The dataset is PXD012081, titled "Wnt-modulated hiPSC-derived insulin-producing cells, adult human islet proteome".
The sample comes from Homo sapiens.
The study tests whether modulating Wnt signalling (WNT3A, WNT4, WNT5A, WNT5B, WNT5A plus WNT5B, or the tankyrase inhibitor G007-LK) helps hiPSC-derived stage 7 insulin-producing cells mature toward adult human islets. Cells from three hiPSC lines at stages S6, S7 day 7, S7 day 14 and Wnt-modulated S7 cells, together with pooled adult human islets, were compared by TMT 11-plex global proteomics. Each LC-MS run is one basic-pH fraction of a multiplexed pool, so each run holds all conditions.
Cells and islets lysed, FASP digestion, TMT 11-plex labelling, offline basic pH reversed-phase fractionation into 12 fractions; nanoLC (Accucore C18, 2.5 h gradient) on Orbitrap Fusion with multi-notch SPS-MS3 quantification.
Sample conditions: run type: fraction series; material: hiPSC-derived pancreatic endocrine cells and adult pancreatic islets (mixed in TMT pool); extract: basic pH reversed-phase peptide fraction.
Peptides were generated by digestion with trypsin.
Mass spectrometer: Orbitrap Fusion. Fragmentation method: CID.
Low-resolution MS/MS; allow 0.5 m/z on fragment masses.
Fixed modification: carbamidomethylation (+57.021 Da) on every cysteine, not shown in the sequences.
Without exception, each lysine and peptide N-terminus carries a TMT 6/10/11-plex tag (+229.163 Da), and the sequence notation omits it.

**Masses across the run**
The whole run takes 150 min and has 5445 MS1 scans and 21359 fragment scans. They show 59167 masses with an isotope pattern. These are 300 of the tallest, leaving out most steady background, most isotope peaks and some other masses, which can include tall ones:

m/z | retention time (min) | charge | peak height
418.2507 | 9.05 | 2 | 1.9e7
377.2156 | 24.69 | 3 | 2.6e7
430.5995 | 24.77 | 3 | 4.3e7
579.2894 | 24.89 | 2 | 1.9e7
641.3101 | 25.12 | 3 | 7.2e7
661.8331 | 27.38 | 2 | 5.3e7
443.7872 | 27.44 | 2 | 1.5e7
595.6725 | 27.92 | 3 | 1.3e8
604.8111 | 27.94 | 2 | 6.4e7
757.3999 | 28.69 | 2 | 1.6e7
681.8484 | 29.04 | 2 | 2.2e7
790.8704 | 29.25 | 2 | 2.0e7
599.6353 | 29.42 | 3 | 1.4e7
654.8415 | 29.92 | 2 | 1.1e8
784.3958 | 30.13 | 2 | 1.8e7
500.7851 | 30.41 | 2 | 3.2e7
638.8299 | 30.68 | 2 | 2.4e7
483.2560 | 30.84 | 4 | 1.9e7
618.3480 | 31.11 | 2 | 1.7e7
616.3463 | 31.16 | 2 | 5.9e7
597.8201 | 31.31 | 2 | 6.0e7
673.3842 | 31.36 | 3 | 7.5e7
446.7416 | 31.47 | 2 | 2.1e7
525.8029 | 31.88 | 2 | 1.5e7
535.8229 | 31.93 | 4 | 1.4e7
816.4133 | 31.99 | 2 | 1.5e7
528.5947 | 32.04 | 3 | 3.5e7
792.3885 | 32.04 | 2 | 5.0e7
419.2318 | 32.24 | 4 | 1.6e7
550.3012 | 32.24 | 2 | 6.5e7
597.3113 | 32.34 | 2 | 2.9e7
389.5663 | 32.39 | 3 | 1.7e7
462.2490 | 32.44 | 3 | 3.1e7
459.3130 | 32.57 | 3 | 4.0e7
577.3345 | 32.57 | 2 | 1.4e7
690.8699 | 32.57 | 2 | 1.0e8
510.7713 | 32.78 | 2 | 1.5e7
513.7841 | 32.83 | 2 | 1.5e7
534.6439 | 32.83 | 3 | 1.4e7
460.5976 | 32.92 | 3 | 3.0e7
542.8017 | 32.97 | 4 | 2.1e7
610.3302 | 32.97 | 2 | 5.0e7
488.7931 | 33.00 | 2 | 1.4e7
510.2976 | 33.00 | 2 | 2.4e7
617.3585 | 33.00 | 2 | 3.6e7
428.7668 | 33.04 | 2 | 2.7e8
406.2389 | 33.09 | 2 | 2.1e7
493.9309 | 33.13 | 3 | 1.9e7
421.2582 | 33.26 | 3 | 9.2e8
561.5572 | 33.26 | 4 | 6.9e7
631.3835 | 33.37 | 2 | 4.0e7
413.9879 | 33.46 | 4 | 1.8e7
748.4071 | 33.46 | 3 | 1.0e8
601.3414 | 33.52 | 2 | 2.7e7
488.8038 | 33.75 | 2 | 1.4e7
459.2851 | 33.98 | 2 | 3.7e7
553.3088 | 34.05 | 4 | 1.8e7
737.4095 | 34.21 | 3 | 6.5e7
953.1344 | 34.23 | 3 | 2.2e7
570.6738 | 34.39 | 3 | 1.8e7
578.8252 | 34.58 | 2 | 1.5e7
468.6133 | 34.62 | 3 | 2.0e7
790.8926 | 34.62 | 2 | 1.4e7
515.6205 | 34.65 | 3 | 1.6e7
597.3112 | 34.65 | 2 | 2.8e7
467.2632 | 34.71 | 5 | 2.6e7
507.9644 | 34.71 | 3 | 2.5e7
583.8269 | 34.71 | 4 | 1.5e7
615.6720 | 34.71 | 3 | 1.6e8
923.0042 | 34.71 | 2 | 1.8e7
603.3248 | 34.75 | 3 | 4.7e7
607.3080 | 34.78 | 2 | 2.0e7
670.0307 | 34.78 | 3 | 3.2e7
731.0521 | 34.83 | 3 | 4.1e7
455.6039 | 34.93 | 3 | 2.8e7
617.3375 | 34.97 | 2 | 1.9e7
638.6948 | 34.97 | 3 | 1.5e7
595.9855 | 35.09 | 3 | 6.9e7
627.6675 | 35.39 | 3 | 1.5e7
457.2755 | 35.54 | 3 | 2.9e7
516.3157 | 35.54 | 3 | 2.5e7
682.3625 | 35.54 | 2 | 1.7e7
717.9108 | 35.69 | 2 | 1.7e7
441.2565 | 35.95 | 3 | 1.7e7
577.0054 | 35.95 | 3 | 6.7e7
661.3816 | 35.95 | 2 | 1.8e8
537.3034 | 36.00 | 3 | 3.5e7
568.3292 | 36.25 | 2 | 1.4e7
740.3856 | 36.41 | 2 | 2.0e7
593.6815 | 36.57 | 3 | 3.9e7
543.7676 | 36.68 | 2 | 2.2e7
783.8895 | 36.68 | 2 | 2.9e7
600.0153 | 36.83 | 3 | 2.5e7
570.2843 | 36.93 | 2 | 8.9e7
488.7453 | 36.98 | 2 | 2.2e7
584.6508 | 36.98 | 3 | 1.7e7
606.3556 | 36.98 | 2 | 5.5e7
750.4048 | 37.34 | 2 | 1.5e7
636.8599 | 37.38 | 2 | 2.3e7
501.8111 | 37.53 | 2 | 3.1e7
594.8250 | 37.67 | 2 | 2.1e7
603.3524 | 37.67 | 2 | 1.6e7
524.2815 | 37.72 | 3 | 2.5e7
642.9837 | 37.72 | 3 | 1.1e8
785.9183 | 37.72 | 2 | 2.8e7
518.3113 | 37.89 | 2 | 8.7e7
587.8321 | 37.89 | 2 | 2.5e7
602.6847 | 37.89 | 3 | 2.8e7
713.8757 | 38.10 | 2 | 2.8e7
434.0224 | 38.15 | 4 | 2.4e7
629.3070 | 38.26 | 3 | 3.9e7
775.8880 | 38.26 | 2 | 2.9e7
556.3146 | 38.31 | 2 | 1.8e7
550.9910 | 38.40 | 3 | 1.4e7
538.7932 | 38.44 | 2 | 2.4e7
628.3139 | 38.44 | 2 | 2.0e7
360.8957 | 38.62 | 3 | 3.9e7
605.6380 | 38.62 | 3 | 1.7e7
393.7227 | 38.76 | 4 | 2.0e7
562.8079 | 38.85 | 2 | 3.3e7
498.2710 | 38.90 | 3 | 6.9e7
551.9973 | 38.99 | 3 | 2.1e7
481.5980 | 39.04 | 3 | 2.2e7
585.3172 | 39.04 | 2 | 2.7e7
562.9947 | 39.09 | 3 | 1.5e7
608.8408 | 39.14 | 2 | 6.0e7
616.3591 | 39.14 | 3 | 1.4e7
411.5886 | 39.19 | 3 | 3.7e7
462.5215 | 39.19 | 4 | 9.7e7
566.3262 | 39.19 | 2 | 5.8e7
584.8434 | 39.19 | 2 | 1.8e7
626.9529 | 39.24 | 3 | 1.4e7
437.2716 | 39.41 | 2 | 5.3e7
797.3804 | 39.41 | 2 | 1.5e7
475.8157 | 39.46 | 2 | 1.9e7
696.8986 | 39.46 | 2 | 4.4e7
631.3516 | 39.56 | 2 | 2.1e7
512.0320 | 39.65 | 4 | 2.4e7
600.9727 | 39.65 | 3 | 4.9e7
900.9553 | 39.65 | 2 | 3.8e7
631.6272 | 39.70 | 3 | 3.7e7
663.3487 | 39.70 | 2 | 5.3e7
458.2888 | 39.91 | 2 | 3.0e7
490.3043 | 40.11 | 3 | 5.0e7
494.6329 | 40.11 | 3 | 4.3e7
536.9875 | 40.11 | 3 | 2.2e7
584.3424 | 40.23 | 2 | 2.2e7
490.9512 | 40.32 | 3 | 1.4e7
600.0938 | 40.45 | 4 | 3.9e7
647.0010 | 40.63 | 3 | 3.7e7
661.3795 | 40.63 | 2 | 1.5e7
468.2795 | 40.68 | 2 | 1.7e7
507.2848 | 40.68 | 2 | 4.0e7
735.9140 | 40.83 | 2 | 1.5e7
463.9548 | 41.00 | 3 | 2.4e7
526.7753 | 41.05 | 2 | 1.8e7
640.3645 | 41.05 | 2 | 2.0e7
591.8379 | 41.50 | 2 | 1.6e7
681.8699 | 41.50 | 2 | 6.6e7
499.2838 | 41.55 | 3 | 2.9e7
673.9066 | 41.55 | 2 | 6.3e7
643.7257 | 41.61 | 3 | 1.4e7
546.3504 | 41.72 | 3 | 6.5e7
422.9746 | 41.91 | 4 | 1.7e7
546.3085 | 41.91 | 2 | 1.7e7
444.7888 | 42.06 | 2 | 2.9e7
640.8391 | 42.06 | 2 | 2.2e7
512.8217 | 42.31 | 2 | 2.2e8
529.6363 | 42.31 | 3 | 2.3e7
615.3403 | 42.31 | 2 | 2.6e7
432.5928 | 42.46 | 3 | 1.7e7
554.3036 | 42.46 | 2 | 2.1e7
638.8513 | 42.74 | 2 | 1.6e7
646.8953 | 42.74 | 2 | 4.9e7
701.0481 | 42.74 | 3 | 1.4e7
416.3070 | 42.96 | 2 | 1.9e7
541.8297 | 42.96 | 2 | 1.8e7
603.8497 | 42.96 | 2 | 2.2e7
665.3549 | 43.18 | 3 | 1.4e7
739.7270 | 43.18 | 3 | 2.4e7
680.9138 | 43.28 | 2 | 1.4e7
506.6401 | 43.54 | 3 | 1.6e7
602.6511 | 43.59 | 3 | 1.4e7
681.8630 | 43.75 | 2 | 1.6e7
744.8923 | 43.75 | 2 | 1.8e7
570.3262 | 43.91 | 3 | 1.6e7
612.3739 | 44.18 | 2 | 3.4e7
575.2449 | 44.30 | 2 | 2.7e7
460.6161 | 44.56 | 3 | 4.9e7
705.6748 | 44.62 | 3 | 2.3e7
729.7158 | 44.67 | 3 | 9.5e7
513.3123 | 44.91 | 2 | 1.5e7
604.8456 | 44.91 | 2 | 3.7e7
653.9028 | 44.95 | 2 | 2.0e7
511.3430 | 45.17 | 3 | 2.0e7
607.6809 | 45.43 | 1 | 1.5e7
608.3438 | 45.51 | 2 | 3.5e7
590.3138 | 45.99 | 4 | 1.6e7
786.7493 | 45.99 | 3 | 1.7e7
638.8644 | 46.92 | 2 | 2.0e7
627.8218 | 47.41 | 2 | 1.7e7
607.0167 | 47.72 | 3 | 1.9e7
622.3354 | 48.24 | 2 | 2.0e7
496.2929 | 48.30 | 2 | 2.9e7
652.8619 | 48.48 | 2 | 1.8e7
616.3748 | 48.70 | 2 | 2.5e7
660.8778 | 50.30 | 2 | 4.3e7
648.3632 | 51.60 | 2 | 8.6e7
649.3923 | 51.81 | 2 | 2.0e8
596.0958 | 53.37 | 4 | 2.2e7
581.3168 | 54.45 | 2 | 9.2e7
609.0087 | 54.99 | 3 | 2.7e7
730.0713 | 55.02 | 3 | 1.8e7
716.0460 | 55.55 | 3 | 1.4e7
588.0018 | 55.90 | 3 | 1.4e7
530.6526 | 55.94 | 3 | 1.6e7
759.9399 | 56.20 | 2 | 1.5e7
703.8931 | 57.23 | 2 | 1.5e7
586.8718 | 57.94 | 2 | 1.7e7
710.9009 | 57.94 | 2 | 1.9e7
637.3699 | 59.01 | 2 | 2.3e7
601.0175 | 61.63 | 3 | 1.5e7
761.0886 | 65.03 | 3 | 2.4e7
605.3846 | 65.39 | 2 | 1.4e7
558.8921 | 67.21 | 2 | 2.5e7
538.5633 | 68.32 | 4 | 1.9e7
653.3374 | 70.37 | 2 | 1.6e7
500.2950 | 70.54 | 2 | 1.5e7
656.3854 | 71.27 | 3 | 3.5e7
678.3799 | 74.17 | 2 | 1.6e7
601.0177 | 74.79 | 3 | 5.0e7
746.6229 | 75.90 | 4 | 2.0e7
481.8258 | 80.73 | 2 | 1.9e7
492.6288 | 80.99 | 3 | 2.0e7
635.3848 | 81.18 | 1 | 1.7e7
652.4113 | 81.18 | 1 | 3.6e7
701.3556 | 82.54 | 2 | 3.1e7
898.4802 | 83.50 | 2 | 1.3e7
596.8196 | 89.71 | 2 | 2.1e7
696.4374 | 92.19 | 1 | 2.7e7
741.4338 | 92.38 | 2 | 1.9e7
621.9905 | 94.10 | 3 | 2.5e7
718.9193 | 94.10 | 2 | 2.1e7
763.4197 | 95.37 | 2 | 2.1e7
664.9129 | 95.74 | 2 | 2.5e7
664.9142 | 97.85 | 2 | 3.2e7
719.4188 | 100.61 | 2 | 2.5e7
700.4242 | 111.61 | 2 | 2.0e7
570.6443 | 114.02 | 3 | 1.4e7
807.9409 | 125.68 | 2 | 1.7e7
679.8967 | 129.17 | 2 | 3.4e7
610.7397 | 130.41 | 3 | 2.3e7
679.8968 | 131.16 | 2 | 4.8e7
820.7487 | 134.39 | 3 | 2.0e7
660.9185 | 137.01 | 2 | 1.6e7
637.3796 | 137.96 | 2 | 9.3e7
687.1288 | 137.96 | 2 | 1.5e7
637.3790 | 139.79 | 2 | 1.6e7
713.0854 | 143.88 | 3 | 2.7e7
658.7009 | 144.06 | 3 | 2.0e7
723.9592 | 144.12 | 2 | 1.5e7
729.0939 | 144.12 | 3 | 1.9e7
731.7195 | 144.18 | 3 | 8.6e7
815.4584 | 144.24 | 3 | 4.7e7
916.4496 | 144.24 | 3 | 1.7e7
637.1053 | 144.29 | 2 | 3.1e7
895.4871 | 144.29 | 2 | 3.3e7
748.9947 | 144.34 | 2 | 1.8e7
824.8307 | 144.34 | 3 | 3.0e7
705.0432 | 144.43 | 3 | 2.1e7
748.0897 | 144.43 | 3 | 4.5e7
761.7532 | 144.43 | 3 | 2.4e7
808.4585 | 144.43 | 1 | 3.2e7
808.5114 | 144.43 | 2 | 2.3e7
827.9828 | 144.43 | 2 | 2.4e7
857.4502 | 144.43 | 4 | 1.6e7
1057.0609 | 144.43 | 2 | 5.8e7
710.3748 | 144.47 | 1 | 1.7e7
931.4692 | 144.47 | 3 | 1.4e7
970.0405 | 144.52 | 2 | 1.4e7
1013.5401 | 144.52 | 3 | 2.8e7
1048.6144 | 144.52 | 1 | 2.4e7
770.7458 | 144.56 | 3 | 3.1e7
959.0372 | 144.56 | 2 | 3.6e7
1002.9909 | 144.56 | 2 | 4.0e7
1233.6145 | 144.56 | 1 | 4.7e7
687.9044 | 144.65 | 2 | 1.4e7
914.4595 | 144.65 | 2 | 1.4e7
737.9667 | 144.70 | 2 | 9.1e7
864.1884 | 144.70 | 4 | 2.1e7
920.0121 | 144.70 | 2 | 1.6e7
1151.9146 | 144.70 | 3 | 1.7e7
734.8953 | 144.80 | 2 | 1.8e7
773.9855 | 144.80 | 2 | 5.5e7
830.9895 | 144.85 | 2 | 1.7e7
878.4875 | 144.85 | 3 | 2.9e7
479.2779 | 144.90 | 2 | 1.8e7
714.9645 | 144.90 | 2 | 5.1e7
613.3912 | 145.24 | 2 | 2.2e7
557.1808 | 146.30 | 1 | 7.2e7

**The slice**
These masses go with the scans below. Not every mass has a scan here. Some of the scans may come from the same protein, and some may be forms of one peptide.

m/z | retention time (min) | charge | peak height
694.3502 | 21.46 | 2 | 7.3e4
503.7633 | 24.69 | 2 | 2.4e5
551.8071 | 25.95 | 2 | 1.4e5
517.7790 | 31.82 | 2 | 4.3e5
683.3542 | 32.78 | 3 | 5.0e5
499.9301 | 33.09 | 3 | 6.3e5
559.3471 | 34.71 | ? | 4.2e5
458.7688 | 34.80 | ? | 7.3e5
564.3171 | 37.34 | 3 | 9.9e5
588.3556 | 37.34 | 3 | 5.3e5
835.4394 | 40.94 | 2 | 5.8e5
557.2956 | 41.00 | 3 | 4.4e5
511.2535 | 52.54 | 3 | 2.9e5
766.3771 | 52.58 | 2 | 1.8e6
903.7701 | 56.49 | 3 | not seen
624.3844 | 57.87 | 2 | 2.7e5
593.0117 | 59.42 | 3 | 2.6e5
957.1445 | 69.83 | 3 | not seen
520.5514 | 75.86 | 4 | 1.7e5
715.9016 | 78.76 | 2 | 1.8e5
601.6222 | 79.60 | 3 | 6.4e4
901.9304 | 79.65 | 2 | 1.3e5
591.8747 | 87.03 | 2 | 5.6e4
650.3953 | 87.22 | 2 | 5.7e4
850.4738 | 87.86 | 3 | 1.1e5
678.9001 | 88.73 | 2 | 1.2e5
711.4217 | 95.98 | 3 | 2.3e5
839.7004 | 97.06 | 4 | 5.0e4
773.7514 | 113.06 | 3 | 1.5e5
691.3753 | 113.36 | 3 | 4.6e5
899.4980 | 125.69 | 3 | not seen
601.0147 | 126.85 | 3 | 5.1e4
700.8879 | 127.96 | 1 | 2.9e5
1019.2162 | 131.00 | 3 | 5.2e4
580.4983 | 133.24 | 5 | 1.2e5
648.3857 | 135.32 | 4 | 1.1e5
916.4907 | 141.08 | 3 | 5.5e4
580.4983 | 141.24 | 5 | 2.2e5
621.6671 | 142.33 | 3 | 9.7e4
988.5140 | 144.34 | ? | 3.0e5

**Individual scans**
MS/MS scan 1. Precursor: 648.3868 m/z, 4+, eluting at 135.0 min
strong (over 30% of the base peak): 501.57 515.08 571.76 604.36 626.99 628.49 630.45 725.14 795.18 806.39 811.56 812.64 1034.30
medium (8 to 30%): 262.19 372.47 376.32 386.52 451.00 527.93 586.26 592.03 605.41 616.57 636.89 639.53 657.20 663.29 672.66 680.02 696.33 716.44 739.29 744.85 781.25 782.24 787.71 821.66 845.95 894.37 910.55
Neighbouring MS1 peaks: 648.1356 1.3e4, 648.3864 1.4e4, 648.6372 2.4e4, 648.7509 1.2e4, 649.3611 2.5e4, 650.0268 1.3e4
Peptide call: KALEQLNGFELAGRPMK with an M+1 precursor, good
Fragment annotation:
- y1, 376.32
- b3++, 386.52
- b4++, 451.00
- y7++, 501.57
- b5++, 515.08
- b6++, 571.76
- y3-H2O, 586.26
- y3, 604.36
- y3 13C, 605.41
- b7++, 628.49
- a2, 630.45
- y9++, 639.53
- b8++, 657.20
- y11++, 725.14
- y12++, 781.25
- b10++, 795.18
- y13++, 845.95

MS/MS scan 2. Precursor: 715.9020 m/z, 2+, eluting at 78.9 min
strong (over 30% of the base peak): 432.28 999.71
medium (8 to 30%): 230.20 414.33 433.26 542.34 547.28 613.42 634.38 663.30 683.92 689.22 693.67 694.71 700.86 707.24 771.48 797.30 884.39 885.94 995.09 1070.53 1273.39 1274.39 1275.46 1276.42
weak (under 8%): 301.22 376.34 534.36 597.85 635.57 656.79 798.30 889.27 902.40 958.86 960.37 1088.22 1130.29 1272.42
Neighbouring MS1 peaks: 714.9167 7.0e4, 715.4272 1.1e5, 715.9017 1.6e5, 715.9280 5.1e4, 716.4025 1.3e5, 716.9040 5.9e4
Peptide call: ALQASALN(+0.98)AWR, firm
Fragment annotation:
- b1, 301.22
- b2, 414.33
- y3, 432.28
- y3 13C, 433.26
- b3, 542.34
- y4, 547.28
- b4, 613.42
- precursor-H2O++, 707.24
- b6, 771.48
- b8, 999.71
- b9, 1070.53

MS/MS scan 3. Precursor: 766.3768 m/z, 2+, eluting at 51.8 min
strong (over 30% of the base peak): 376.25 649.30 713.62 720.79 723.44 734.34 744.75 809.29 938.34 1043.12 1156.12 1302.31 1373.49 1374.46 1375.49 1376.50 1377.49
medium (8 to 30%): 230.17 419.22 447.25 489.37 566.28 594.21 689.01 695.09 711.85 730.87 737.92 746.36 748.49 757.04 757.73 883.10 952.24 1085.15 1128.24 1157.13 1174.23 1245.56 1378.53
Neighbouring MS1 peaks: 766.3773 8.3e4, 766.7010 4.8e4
Peptide call: GCFECCIK, firm
Fragment annotation:
- y1, 376.25
- a2, 419.22
- b2, 447.25
- y2, 489.37
- a3, 566.28
- b3, 594.21
- y3, 649.30
- b4, 723.44
- precursor-H2O++, 757.04
- y4, 809.29
- b5, 883.10
- y5, 938.34
- b6, 1043.12
- y6, 1085.15
- b7, 1156.12
- b7 13C, 1157.13
- y7, 1245.56

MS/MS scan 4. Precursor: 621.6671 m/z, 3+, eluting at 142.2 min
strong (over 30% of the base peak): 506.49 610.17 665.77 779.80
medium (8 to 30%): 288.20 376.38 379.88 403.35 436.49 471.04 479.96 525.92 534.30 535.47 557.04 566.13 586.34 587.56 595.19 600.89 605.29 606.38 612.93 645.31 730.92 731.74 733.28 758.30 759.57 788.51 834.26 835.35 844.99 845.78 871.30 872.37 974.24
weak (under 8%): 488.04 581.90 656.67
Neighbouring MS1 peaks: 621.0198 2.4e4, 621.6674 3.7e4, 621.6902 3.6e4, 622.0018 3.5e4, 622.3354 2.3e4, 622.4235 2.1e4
Peptide call: DTQALLSATQAMDLR, firm
Fragment annotation:
- y2, 288.20
- y3, 403.35
- b7++, 479.96
- b8-H2O++, 506.49
- y4, 534.30
- b9++, 566.13
- y5, 605.29
- y5 13C, 606.38
- y11++, 610.17
- b4 or y12++, 645.31
- b11-H2O++, 656.67
- b11++, 665.77
- b12++, 730.92
- y6, 733.28
- b5, 758.30
- b13-H2O++, 779.80
- b13++, 788.51
- y7, 834.26
- y7 13C, 835.35
- b14++, 844.99
- b6, 871.30
- b6 13C, 872.37

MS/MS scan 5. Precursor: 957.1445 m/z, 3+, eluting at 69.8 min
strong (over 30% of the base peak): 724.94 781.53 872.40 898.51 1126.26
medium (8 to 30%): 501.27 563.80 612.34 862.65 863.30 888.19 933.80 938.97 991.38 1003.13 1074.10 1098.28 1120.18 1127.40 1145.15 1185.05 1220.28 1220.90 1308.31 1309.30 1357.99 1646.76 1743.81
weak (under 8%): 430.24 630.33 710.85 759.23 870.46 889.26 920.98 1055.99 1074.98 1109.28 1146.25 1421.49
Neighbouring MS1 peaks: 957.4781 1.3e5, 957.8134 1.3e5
Peptide call: IRGPEESQPPQLYAADEEEAPGTR, firm
Fragment annotation:
- y5, 501.27
- b8++, 563.80
- b9++, 612.34
- y13++, 710.85
- b11++, 724.94
- y7, 759.23
- b12++, 781.53
- b13++, 862.65
- y16++, 872.40
- y8, 888.19
- b14++, 898.51
- b15++, 933.80
- b16++, 991.38
- y9, 1003.13
- b17++, 1055.99
- y10, 1074.10
- y10 13C, 1074.98
- a8, 1098.28
- b18++, 1120.18
- b8, 1126.26
- b8 13C, 1127.40
- y11, 1145.15
- y11 13C, 1146.25
- b19++, 1185.05
- b20++, 1220.28
- y12, 1308.31
- y12 13C, 1309.30
- y13, 1421.49
- y15, 1646.76
- y16, 1743.81

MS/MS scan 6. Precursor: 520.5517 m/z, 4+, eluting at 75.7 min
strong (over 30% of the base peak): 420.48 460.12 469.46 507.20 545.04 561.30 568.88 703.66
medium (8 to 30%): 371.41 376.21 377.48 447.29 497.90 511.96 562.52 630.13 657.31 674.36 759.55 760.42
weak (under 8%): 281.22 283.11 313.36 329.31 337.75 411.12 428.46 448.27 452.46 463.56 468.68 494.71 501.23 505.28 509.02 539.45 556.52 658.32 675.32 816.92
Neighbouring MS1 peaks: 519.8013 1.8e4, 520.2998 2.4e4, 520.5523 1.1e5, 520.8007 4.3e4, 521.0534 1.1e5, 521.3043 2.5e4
Peptide call: HEEEKFFLNAK, firm
Fragment annotation:
- y3++, 281.22
- y4++, 337.75
- b5+++, 371.41
- y1, 376.21
- b4++, 377.48
- y5++, 411.12
- b6+++, 420.48
- y2, 447.29
- y2 13C, 448.27
- b7+++, 469.46
- b8+++, 507.20
- b9+++, 545.04
- b5++, 556.52
- y3, 561.30
- b10+++, 568.88
- b6++, 630.13
- y4-NH3, 657.31
- y4-NH3 13C, 658.32
- y4, 674.36
- y4 13C, 675.32
- b7++, 703.66
- b9++, 816.92

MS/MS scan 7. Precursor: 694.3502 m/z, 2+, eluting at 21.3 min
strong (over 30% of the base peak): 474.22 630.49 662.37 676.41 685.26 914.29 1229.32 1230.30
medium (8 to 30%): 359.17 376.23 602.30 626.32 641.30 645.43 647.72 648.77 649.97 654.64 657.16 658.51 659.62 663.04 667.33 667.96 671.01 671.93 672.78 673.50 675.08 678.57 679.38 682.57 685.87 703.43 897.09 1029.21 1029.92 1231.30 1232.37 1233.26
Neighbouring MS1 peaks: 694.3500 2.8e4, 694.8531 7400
Peptide call: EDQCSYK, good
Fragment annotation:
- b1, 359.17
- y1, 376.23
- b2, 474.22
- b3, 602.30
- y3, 626.32
- precursor-H2O++, 685.26
- y5, 914.29
- y6, 1029.21

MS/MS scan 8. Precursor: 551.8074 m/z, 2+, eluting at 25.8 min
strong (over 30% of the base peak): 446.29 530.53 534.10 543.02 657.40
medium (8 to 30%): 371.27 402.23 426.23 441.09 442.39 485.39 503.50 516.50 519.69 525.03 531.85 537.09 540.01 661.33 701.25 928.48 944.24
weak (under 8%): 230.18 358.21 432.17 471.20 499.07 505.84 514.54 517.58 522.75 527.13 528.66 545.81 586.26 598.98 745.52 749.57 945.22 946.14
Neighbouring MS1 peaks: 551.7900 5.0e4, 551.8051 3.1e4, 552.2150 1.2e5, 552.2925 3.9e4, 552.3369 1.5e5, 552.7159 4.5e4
Peptide call: GDTTPNLR, good
Fragment annotation:
- b2 or y3, 402.23
- b3-H2O, 485.39
- b3, 503.50
- precursor-H2O++, 543.02
- b4-H2O, 586.26
- y6 or b5, 701.25
- b7, 928.48

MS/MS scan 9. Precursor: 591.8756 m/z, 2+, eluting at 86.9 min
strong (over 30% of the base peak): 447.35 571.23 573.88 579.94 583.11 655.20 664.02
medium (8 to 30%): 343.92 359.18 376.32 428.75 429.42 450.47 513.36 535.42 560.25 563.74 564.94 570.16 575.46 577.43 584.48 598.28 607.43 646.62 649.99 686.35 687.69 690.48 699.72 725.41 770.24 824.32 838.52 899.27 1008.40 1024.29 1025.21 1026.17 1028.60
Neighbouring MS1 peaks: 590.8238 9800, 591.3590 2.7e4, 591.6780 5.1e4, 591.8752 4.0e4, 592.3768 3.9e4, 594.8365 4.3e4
Peptide call: EGPVLILGR, firm
Fragment annotation:
- b1, 359.18
- b3, 513.36
- y5, 571.23
- precursor-H2O++, 583.11
- b5, 725.41
- y8, 824.32
- b6, 838.52

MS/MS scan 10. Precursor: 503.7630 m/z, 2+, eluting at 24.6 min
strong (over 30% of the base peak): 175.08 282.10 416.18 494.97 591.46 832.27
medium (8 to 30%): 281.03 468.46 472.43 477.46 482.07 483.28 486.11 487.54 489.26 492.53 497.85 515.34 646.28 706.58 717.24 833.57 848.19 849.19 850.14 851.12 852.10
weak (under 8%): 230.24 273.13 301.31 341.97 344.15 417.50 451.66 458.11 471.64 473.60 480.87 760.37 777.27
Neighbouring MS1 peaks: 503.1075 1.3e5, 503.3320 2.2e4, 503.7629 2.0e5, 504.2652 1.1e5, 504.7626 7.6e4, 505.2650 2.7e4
Peptide call: ADVMADR, firm
Fragment annotation:
- y1, 175.08
- b1, 301.31
- y3-NH3, 344.15
- b2, 416.18
- precursor-H2O++, 494.97
- b3, 515.34
- y5, 591.46
- b4, 646.28
- b5, 717.24
- b6, 832.27

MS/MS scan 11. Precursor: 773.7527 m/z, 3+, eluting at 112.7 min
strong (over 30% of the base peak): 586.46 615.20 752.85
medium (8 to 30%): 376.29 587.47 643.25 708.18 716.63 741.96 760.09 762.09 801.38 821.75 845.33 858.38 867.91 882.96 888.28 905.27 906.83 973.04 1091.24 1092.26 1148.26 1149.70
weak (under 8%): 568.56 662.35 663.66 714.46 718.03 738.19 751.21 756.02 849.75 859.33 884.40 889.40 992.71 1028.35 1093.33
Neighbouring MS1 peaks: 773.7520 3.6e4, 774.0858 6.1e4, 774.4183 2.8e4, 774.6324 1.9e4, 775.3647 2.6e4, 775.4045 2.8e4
Peptide call: VVAYNEWGPGESSQPIK, firm
Fragment annotation:
- y1, 376.29
- y9++, 586.46
- y10++, 615.20
- b4, 662.35
- y11++, 708.18
- y4, 714.46
- b11++, 716.63
- b12++, 760.09
- y5, 801.38
- b14-H2O++, 858.38
- y6, 888.28
- y6 13C, 889.40
- b6, 905.27
- b15-H2O++, 906.83
- b7, 1091.24
- b8, 1148.26

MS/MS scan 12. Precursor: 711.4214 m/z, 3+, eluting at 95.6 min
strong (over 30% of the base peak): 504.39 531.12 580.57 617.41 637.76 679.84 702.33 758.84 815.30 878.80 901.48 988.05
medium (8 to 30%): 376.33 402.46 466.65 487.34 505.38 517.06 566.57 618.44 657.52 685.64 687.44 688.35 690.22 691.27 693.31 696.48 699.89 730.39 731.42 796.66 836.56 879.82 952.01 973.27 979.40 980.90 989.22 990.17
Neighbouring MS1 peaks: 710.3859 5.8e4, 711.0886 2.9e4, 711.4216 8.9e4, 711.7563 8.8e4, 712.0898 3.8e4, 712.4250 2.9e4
Peptide call: SKEQEVNELLQK, firm
Fragment annotation:
- y1, 376.33
- b3++, 402.46
- y6++ or y2-NH3, 487.34
- y2, 504.39
- y2 13C, 505.38
- b5++, 531.12
- b6++, 580.57
- y3, 617.41
- y3 13C, 618.44
- b7++, 637.76
- b2-NH3, 657.52
- b8++, 702.33
- y4 or y10++, 730.39
- b9++, 758.84
- b10++, 815.30
- b11++, 878.80

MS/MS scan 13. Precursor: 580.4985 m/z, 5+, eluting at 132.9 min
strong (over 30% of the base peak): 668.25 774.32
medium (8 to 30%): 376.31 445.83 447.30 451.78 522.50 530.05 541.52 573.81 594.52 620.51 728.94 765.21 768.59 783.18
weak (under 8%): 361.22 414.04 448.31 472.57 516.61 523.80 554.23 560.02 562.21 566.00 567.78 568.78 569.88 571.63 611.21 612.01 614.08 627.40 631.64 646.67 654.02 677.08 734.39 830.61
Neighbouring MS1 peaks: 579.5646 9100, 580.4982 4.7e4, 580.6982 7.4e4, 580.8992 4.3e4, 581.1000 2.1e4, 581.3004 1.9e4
Peptide call: LRFPAEDEFPDLSAHN(+0.98)NHMAK, tentative; LRFPAEDEFPDLSAHNN(+0.98)HMAK, tentative
Localization is not certain.
Fragment annotation, assuming the first:
- y1, 376.31
- y2, 447.30
- y2 13C, 448.31
- y10+++, 451.78
- y12+++, 522.50
- b7++, 530.05
- y7++, 541.52
- b8++, 594.52
- y9++, 620.51
- y10++, 677.08
- b17+++, 728.94
- y11++, 734.39
- y12++, 783.18
- b12++, 830.61

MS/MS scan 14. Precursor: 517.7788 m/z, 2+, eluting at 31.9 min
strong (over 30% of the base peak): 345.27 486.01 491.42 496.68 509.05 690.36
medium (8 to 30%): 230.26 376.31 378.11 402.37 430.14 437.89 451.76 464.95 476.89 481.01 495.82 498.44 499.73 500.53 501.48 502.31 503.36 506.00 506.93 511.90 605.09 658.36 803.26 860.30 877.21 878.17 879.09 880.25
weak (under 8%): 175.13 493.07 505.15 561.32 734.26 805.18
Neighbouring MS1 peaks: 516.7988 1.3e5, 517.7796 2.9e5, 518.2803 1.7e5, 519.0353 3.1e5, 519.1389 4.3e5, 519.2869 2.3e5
Peptide call: AEMEIGR, firm
Fragment annotation:
- y1, 175.13
- y3, 345.27
- b2, 430.14
- precursor-H2O++, 509.05
- b3, 561.32
- y5, 605.09
- b4, 690.36
- y6, 734.26
- b5, 803.26
- b6, 860.30

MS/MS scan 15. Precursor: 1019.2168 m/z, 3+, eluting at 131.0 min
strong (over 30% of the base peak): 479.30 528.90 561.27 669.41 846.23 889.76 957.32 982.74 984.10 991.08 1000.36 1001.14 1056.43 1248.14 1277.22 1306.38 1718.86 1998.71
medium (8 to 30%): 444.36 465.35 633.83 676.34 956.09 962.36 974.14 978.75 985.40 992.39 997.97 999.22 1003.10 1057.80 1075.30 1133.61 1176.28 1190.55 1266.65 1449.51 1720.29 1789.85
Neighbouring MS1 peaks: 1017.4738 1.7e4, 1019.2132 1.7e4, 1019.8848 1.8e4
Peptide call: VDKGVVPLAGT(-18.01)DGETTTQGLDGLSER, speculative; VDKGVVPLAGTDGE(-18.01)TTTQGLDGLSER, speculative; VDKGVVPLAGTD(-18.01)GETTTQGLDGLSER, speculative
Localization is not certain.
Fragment annotation, assuming the first:
- b5++, 479.30
- b6++, 528.90
- y5, 561.27
- b8++, 633.83
- b9++, 669.41
- y6, 676.34
- y8, 846.23
- b14++, 889.76
- b5, 957.32
- y9, 974.14
- b16++, 991.08
- y20++, 1000.36
- b6, 1056.43
- y10, 1075.30
- y11, 1176.28
- b20++, 1190.55
- b21++, 1248.14
- b8, 1266.65
- y12, 1277.22
- y24++, 1306.38
- y17, 1718.86
- y18, 1789.85

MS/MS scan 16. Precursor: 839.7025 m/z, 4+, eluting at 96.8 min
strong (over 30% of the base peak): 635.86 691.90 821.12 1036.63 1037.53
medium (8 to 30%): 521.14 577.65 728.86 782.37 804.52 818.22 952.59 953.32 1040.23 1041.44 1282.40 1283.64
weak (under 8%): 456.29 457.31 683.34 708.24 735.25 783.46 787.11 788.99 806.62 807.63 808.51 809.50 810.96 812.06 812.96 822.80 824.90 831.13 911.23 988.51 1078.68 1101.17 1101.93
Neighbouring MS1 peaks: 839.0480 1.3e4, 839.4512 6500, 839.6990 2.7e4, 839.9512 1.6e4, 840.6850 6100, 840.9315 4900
Peptide call: VQPEVEELEPAPSGPGQQVADKHELGR with an M+1 precursor, good
Fragment annotation:
- b2, 457.31
- y8++ or b8++, 577.65
- y16+++, 635.86
- b4, 683.34
- y18+++, 691.90
- b5, 782.37
- b5 13C, 783.46
- b13++, 818.22
- b6, 911.23
- y16++, 953.32
- y17++, 988.51
- y18++, 1037.53
- b7, 1040.23
- b9, 1282.40

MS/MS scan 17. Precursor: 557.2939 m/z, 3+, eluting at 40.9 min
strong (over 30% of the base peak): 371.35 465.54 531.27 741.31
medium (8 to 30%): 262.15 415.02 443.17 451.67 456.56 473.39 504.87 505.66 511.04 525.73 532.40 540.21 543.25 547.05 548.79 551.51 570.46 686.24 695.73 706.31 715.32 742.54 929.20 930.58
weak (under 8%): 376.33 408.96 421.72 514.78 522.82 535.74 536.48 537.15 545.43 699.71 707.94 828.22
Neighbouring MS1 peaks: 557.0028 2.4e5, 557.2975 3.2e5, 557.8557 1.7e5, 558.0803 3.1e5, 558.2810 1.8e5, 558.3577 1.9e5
Peptide call: NQQDLTPIPGDSR, firm
Fragment annotation:
- y2, 262.15
- y7++, 371.35
- y8++, 421.72
- b6++, 465.54
- b7-H2O++, 504.87
- y5, 531.27
- y5 13C, 532.40
- y10++, 535.74
- precursor-H2O+++, 551.51
- b8++, 570.46
- b4, 715.32
- y7, 741.31
- b5, 828.22

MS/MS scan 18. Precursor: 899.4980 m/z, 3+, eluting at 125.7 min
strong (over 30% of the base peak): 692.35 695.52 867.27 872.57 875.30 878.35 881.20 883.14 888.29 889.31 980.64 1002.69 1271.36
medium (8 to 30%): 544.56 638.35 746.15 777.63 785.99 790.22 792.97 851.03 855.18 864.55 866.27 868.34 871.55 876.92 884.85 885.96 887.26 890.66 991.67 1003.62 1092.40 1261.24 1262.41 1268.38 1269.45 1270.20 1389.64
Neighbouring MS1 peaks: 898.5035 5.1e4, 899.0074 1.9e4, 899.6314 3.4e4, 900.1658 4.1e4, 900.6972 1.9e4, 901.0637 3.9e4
Peptide call: TTETQVFVATPQKN(+0.98)FLQER, speculative
Fragment annotation:
- y5, 692.35
- y9++, 695.52
- y10++, 746.15
- b5 or y6-NH3, 790.22
- b14++, 1002.69
- y9, 1389.64

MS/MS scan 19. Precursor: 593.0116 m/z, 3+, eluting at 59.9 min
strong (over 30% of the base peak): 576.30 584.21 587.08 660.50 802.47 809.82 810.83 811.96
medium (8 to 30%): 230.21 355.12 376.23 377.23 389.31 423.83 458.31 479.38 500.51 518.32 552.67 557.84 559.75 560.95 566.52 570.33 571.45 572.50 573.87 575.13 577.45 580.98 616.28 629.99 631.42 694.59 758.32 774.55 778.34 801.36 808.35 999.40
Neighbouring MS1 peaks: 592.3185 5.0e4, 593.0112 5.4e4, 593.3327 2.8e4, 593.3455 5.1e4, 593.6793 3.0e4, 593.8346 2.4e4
Peptide call: CQIFPSKPVSR, firm
Fragment annotation:
- y4, 458.31
- y7++, 500.51
- b2, 518.32
- y8++, 573.87
- precursor-H2O+++, 587.08
- b3, 631.42
- b7++, 660.50
- y10++, 694.59
- b4, 778.34

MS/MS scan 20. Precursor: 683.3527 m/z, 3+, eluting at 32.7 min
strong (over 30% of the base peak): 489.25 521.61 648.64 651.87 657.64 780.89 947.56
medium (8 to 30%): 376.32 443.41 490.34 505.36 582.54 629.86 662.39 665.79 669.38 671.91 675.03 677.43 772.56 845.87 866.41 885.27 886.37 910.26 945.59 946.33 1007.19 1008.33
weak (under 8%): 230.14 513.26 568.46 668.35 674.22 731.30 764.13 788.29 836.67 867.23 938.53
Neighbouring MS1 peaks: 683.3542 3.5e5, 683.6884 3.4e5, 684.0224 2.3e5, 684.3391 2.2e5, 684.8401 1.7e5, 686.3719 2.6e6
Peptide call: SGDFQGADRPGPEEK, firm
Fragment annotation:
- y1, 376.32
- y6++, 443.41
- b3, 489.25
- b3 13C, 490.34
- y2, 505.36
- y7++, 521.61
- b9++, 582.54
- precursor-H2O+++, 677.43
- y4, 731.30
- b13++, 772.56
- y12++, 780.89
- y5, 788.29
- y14++, 866.41
- y6, 885.27
- y6 13C, 886.37

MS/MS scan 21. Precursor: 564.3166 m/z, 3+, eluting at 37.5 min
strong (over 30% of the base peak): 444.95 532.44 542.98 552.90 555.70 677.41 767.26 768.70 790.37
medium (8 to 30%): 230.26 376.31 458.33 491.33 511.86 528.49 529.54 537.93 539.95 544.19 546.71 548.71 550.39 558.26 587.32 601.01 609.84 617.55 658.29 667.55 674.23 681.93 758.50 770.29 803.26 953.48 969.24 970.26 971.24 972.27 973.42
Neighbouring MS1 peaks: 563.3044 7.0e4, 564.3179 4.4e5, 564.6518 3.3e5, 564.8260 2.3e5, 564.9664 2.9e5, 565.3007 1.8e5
Peptide call: VEESEGALRDK, firm
Fragment annotation:
- y1, 376.31
- y6++, 444.95
- b2, 458.33
- y2, 491.33
- y8++, 552.90
- b3, 587.32
- b9++, 601.01
- y9++, 617.55
- b10++, 658.29
- b4, 674.23
- y10++, 681.93
- b5, 803.26

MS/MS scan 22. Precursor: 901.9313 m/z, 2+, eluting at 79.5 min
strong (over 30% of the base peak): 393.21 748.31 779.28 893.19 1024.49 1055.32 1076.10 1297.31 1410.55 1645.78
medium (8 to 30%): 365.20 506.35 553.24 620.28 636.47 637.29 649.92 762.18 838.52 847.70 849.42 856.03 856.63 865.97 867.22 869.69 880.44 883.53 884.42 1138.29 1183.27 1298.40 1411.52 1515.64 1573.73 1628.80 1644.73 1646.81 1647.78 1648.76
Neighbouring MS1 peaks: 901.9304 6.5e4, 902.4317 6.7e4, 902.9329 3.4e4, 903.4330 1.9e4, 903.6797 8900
Peptide call: YLNQFENCCGLR, firm
Fragment annotation:
- a1, 365.20
- b1, 393.21
- b2, 506.35
- b3, 620.28
- b4, 748.31
- y6-NH3, 762.18
- y6, 779.28
- a5, 867.22
- precursor-H2O++, 893.19
- b6, 1024.49
- y8, 1055.32
- b7, 1138.29
- y9, 1183.27
- y10, 1297.31
- y11, 1410.55
- y11 13C, 1411.52
- b10, 1515.64
- b11, 1628.80

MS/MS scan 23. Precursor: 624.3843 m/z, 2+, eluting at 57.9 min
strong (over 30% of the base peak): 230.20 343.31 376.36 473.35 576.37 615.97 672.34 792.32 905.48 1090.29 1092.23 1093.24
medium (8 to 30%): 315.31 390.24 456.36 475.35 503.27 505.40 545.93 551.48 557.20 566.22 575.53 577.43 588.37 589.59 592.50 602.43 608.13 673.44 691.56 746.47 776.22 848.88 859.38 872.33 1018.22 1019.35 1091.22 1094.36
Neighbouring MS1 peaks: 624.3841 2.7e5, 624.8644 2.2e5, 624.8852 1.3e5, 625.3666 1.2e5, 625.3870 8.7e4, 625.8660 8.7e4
Peptide call: LLTDAEK, firm
Fragment annotation:
- a1, 315.31
- b1, 343.31
- y1, 376.36
- b2, 456.36
- y2, 505.40
- b3, 557.20
- y3, 576.37
- y3 13C, 577.43
- b4, 672.34
- b4 13C, 673.44
- y4, 691.56
- y5, 792.32
- b6, 872.33
- y6, 905.48

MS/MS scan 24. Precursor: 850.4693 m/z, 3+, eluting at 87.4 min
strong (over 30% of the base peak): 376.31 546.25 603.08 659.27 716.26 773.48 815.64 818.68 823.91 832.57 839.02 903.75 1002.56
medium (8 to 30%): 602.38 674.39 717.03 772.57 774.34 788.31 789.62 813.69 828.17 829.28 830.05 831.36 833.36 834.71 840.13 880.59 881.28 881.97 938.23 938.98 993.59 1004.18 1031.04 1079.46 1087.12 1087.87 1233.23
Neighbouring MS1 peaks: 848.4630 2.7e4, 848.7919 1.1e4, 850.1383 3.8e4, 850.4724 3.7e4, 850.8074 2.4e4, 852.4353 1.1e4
Peptide call: KGGEMEILN(+0.98)NTDNQGIK, tentative; KGGEMEILNN(+0.98)TDNQGIK, speculative
Localization is not certain.
Fragment annotation, assuming the first:
- y1, 376.31
- y3, 546.25
- b7++, 602.38
- b8++, 659.27
- y4, 674.39
- b9++, 716.26
- b10++, 773.48
- y5, 788.31
- b11++, 823.91
- b12++, 881.28
- y6, 903.75
- b14-H2O++, 993.59
- b14++, 1002.56
- b15++, 1031.04
- b16++, 1087.87

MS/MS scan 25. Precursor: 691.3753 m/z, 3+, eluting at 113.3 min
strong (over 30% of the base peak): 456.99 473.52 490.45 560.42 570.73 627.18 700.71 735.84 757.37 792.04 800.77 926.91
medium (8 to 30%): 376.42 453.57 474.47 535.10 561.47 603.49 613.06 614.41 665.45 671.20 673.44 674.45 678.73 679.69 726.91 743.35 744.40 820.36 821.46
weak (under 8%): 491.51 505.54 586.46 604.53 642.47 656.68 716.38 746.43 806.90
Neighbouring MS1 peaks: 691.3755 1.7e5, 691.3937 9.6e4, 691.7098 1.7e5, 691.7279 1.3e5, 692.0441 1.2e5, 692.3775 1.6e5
Peptide call: AYGSHCYALFLSPK, firm
Fragment annotation:
- y1, 376.42
- b6++, 453.57
- y2, 473.52
- y2 13C, 474.47
- b7++, 535.10
- y3, 560.42
- y3 13C, 561.47
- b8++, 570.73
- b9++, 627.18
- y4, 673.44
- y4 13C, 674.45
- b10++, 700.71
- b11++, 757.37
- b12++, 800.77
- y5, 820.36
- y5 13C, 821.46

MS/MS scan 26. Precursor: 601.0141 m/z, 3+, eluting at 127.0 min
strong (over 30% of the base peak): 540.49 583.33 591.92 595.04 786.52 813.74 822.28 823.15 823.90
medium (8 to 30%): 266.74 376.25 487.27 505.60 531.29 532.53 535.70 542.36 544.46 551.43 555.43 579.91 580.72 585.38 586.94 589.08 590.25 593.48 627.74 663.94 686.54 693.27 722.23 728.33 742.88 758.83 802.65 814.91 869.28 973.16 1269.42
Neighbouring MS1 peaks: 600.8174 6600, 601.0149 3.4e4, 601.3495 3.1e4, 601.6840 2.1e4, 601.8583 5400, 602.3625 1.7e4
Peptide call: SIYEFLSAEKR, firm
Fragment annotation:
- y2++, 266.74
- y7-H2O++, 531.29
- b7++, 535.70
- y7++, 540.49
- b3, 593.48
- precursor-H2O+++, 595.04
- y9++, 686.54
- b4, 722.23
- y10++, 742.88
- b10++, 813.74
- b5, 869.28

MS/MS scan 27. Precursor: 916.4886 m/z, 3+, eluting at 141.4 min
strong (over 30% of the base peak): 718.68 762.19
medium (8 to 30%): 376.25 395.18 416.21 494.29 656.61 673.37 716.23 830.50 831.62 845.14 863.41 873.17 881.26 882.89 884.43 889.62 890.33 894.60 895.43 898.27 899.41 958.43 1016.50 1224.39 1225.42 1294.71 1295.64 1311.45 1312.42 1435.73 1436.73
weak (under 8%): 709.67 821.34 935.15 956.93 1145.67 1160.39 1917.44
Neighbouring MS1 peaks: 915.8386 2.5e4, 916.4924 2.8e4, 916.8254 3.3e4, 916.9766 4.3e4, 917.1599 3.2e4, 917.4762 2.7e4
Peptide call: none found

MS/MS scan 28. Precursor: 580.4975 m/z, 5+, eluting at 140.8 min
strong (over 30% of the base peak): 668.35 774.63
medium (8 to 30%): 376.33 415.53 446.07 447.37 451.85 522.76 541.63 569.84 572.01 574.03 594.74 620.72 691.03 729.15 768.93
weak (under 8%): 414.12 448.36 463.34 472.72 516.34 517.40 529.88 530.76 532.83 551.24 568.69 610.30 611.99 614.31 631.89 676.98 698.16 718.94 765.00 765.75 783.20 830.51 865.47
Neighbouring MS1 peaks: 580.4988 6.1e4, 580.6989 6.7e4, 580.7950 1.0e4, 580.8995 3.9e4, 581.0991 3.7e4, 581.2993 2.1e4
Peptide call: LRFPAEDEFPDLSAHN(+0.98)NHMAK, tentative; LRFPAEDEFPDLSAHNN(+0.98)HMAK, tentative
Localization is not certain.
Fragment annotation, assuming the first:
- y1, 376.33
- y5++, 415.53
- y2, 447.37
- y2 13C, 448.36
- y10+++, 451.85
- b8++, 594.74
- y10++, 676.98
- b16+++, 691.03
- b12++, 830.51

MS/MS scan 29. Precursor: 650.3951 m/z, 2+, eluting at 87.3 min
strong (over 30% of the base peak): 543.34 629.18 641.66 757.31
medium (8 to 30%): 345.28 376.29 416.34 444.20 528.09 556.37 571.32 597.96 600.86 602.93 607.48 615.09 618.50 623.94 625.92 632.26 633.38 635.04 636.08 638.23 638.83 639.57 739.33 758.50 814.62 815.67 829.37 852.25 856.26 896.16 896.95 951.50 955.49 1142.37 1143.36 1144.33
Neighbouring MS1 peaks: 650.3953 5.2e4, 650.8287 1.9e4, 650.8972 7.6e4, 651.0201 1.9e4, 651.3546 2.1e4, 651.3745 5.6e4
Peptide call: DVVPVLVSSR, firm
Fragment annotation:
- b1, 345.28
- a2, 416.34
- b2, 444.20
- b3, 543.34
- precursor-H2O++, 641.66
- b5, 739.33
- y7, 757.31
- y7 13C, 758.50
- b6, 852.25
- y8, 856.26
- b7, 951.50
- y9, 955.49

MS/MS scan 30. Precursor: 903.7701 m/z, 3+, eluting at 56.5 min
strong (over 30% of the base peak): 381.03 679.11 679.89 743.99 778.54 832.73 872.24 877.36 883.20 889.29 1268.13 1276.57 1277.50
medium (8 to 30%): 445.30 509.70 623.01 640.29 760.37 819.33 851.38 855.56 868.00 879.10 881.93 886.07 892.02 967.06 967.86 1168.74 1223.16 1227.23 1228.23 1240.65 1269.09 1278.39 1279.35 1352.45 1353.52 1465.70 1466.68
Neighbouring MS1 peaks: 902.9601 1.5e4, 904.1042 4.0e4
Peptide call: GSGFTVTGGTEELPEEEGGGGSGGRR, good
Fragment annotation:
- y4 or y10++, 445.30
- y11++, 509.70
- y13++, 623.01
- y14++ or b5, 679.11
- y15++, 743.99
- b6, 778.54
- a7, 851.38
- y10-NH3, 872.24
- y10, 889.29
- y24++, 1168.74
- b25++, 1268.13
- b12, 1352.45
- b12 13C, 1353.52
- b13, 1465.70
- b13 13C, 1466.68

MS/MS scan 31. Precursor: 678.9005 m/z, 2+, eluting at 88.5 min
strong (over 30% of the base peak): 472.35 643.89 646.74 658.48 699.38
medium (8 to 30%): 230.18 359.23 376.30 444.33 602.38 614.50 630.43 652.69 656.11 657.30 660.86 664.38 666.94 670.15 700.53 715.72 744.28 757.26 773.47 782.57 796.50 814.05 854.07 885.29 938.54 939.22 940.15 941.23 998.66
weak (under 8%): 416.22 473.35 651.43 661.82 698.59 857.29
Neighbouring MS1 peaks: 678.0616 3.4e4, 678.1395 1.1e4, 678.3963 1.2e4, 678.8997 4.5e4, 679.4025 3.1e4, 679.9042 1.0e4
Peptide call: ELWPPEK, firm
Fragment annotation:
- b1, 359.23
- y1, 376.30
- a2, 444.33
- b2, 472.35
- b2 13C, 473.35
- y3, 602.38
- a3, 630.43
- b3, 658.48
- precursor-H2O++, 670.15
- y4, 699.38
- y4 13C, 700.53
- y6, 998.66

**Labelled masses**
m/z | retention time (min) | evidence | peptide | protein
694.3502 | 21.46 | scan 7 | EDQCSYK | CRBN
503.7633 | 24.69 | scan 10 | ADVMADR | SIRT3
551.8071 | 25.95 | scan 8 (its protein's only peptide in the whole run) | GDTTPNLR | ANK3 (rests on one peptide)
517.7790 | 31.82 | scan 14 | AEMEIGR | GPM6B (or a close relative)
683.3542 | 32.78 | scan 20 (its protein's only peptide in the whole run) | SGDFQGADRPGPEEK | CRACD (rests on one peptide)
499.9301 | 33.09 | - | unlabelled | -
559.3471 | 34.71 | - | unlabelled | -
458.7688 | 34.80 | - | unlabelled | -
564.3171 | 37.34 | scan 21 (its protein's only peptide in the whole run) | VEESEGALRDK | CROCC (rests on one peptide)
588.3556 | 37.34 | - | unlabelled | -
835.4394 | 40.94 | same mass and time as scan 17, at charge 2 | NQQDLTPIPGDSR | DCC
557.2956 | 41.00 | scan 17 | NQQDLTPIPGDSR | DCC
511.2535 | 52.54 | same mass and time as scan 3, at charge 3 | GCFECCIK | GPM6B (or a close relative)
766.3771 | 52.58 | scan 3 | GCFECCIK | GPM6B (or a close relative)
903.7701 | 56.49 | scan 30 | GSGFTVTGGTEELPEEEGGGGSGGRR | MED12
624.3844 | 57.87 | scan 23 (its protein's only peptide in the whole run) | LLTDAEK | SOX3 (rests on one peptide)
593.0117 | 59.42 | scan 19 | CQIFPSKPVSR | CRBN
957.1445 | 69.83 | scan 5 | IRGPEESQPPQLYAADEEEAPGTR | EXOSC6
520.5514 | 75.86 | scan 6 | HEEEKFFLNAK | ALG5
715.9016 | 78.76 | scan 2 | ALQASALN(+0.98)AWR | ALDOC
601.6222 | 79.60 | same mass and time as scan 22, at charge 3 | YLNQFENCCGLR | IKBKB
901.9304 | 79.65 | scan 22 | YLNQFENCCGLR | IKBKB
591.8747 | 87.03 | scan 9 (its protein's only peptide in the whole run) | EGPVLILGR | PAM (rests on one peptide)
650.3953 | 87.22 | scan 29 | DVVPVLVSSR | DCC
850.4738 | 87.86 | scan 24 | KGGEMEILN(+0.98)NTDNQGIK (only a guess) | IQGAP2, if the peptide is right
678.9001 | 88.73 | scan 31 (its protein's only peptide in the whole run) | ELWPPEK | PET100 (rests on one peptide)
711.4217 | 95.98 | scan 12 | SKEQEVNELLQK | RAI14
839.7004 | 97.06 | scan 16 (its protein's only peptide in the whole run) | VQPEVEELEPAPSGPGQQVADKHELGR with an M+1 precursor | SYT5 (rests on one peptide)
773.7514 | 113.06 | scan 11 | VVAYNEWGPGESSQPIK | DCC
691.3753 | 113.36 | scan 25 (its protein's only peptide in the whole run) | AYGSHCYALFLSPK | REG3A (rests on one peptide)
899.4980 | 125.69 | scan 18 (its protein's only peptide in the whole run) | TTETQVFVATPQKN(+0.98)FLQER (only a guess) | HARS2, if the peptide is right (rests on one peptide)
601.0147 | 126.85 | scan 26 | SIYEFLSAEKR | SACS
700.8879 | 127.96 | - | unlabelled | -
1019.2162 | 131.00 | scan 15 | VDKGVVPLAGT(-18.01)DGETTTQGLDGLSER (only a guess) | ALDOC, if the peptide is right
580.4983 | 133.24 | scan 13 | LRFPAEDEFPDLSAHN(+0.98)NHMAK (site uncertain) | CKB
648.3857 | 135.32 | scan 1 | KALEQLNGFELAGRPMK with an M+1 precursor | RBM39
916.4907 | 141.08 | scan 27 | unlabelled | -
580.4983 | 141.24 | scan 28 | LRFPAEDEFPDLSAHN(+0.98)NHMAK (site uncertain) | CKB
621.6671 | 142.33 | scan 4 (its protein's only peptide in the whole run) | DTQALLSATQAMDLR | SLC26A6 (rests on one peptide)
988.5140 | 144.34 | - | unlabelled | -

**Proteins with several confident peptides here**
- Scans 3 and 14: 2 peptides of Isoform 4 of Neuronal membrane glycoprotein M6-b (GPM6B, Q13491-4). These scans cover residues 25-31 and 61-68 of its 328 residues. Each could also come from a close relative.
- Scans 7 and 19: 2 peptides of Protein cereblon (CRBN, Q96SW2). These scans cover residues 205-222 of its 442 residues.
- Scans 11, 17 and 29: 3 peptides of Netrin receptor DCC (DCC, P43146). These scans cover residues 176-188, 434-443 and 502-518 of its 1447 residues.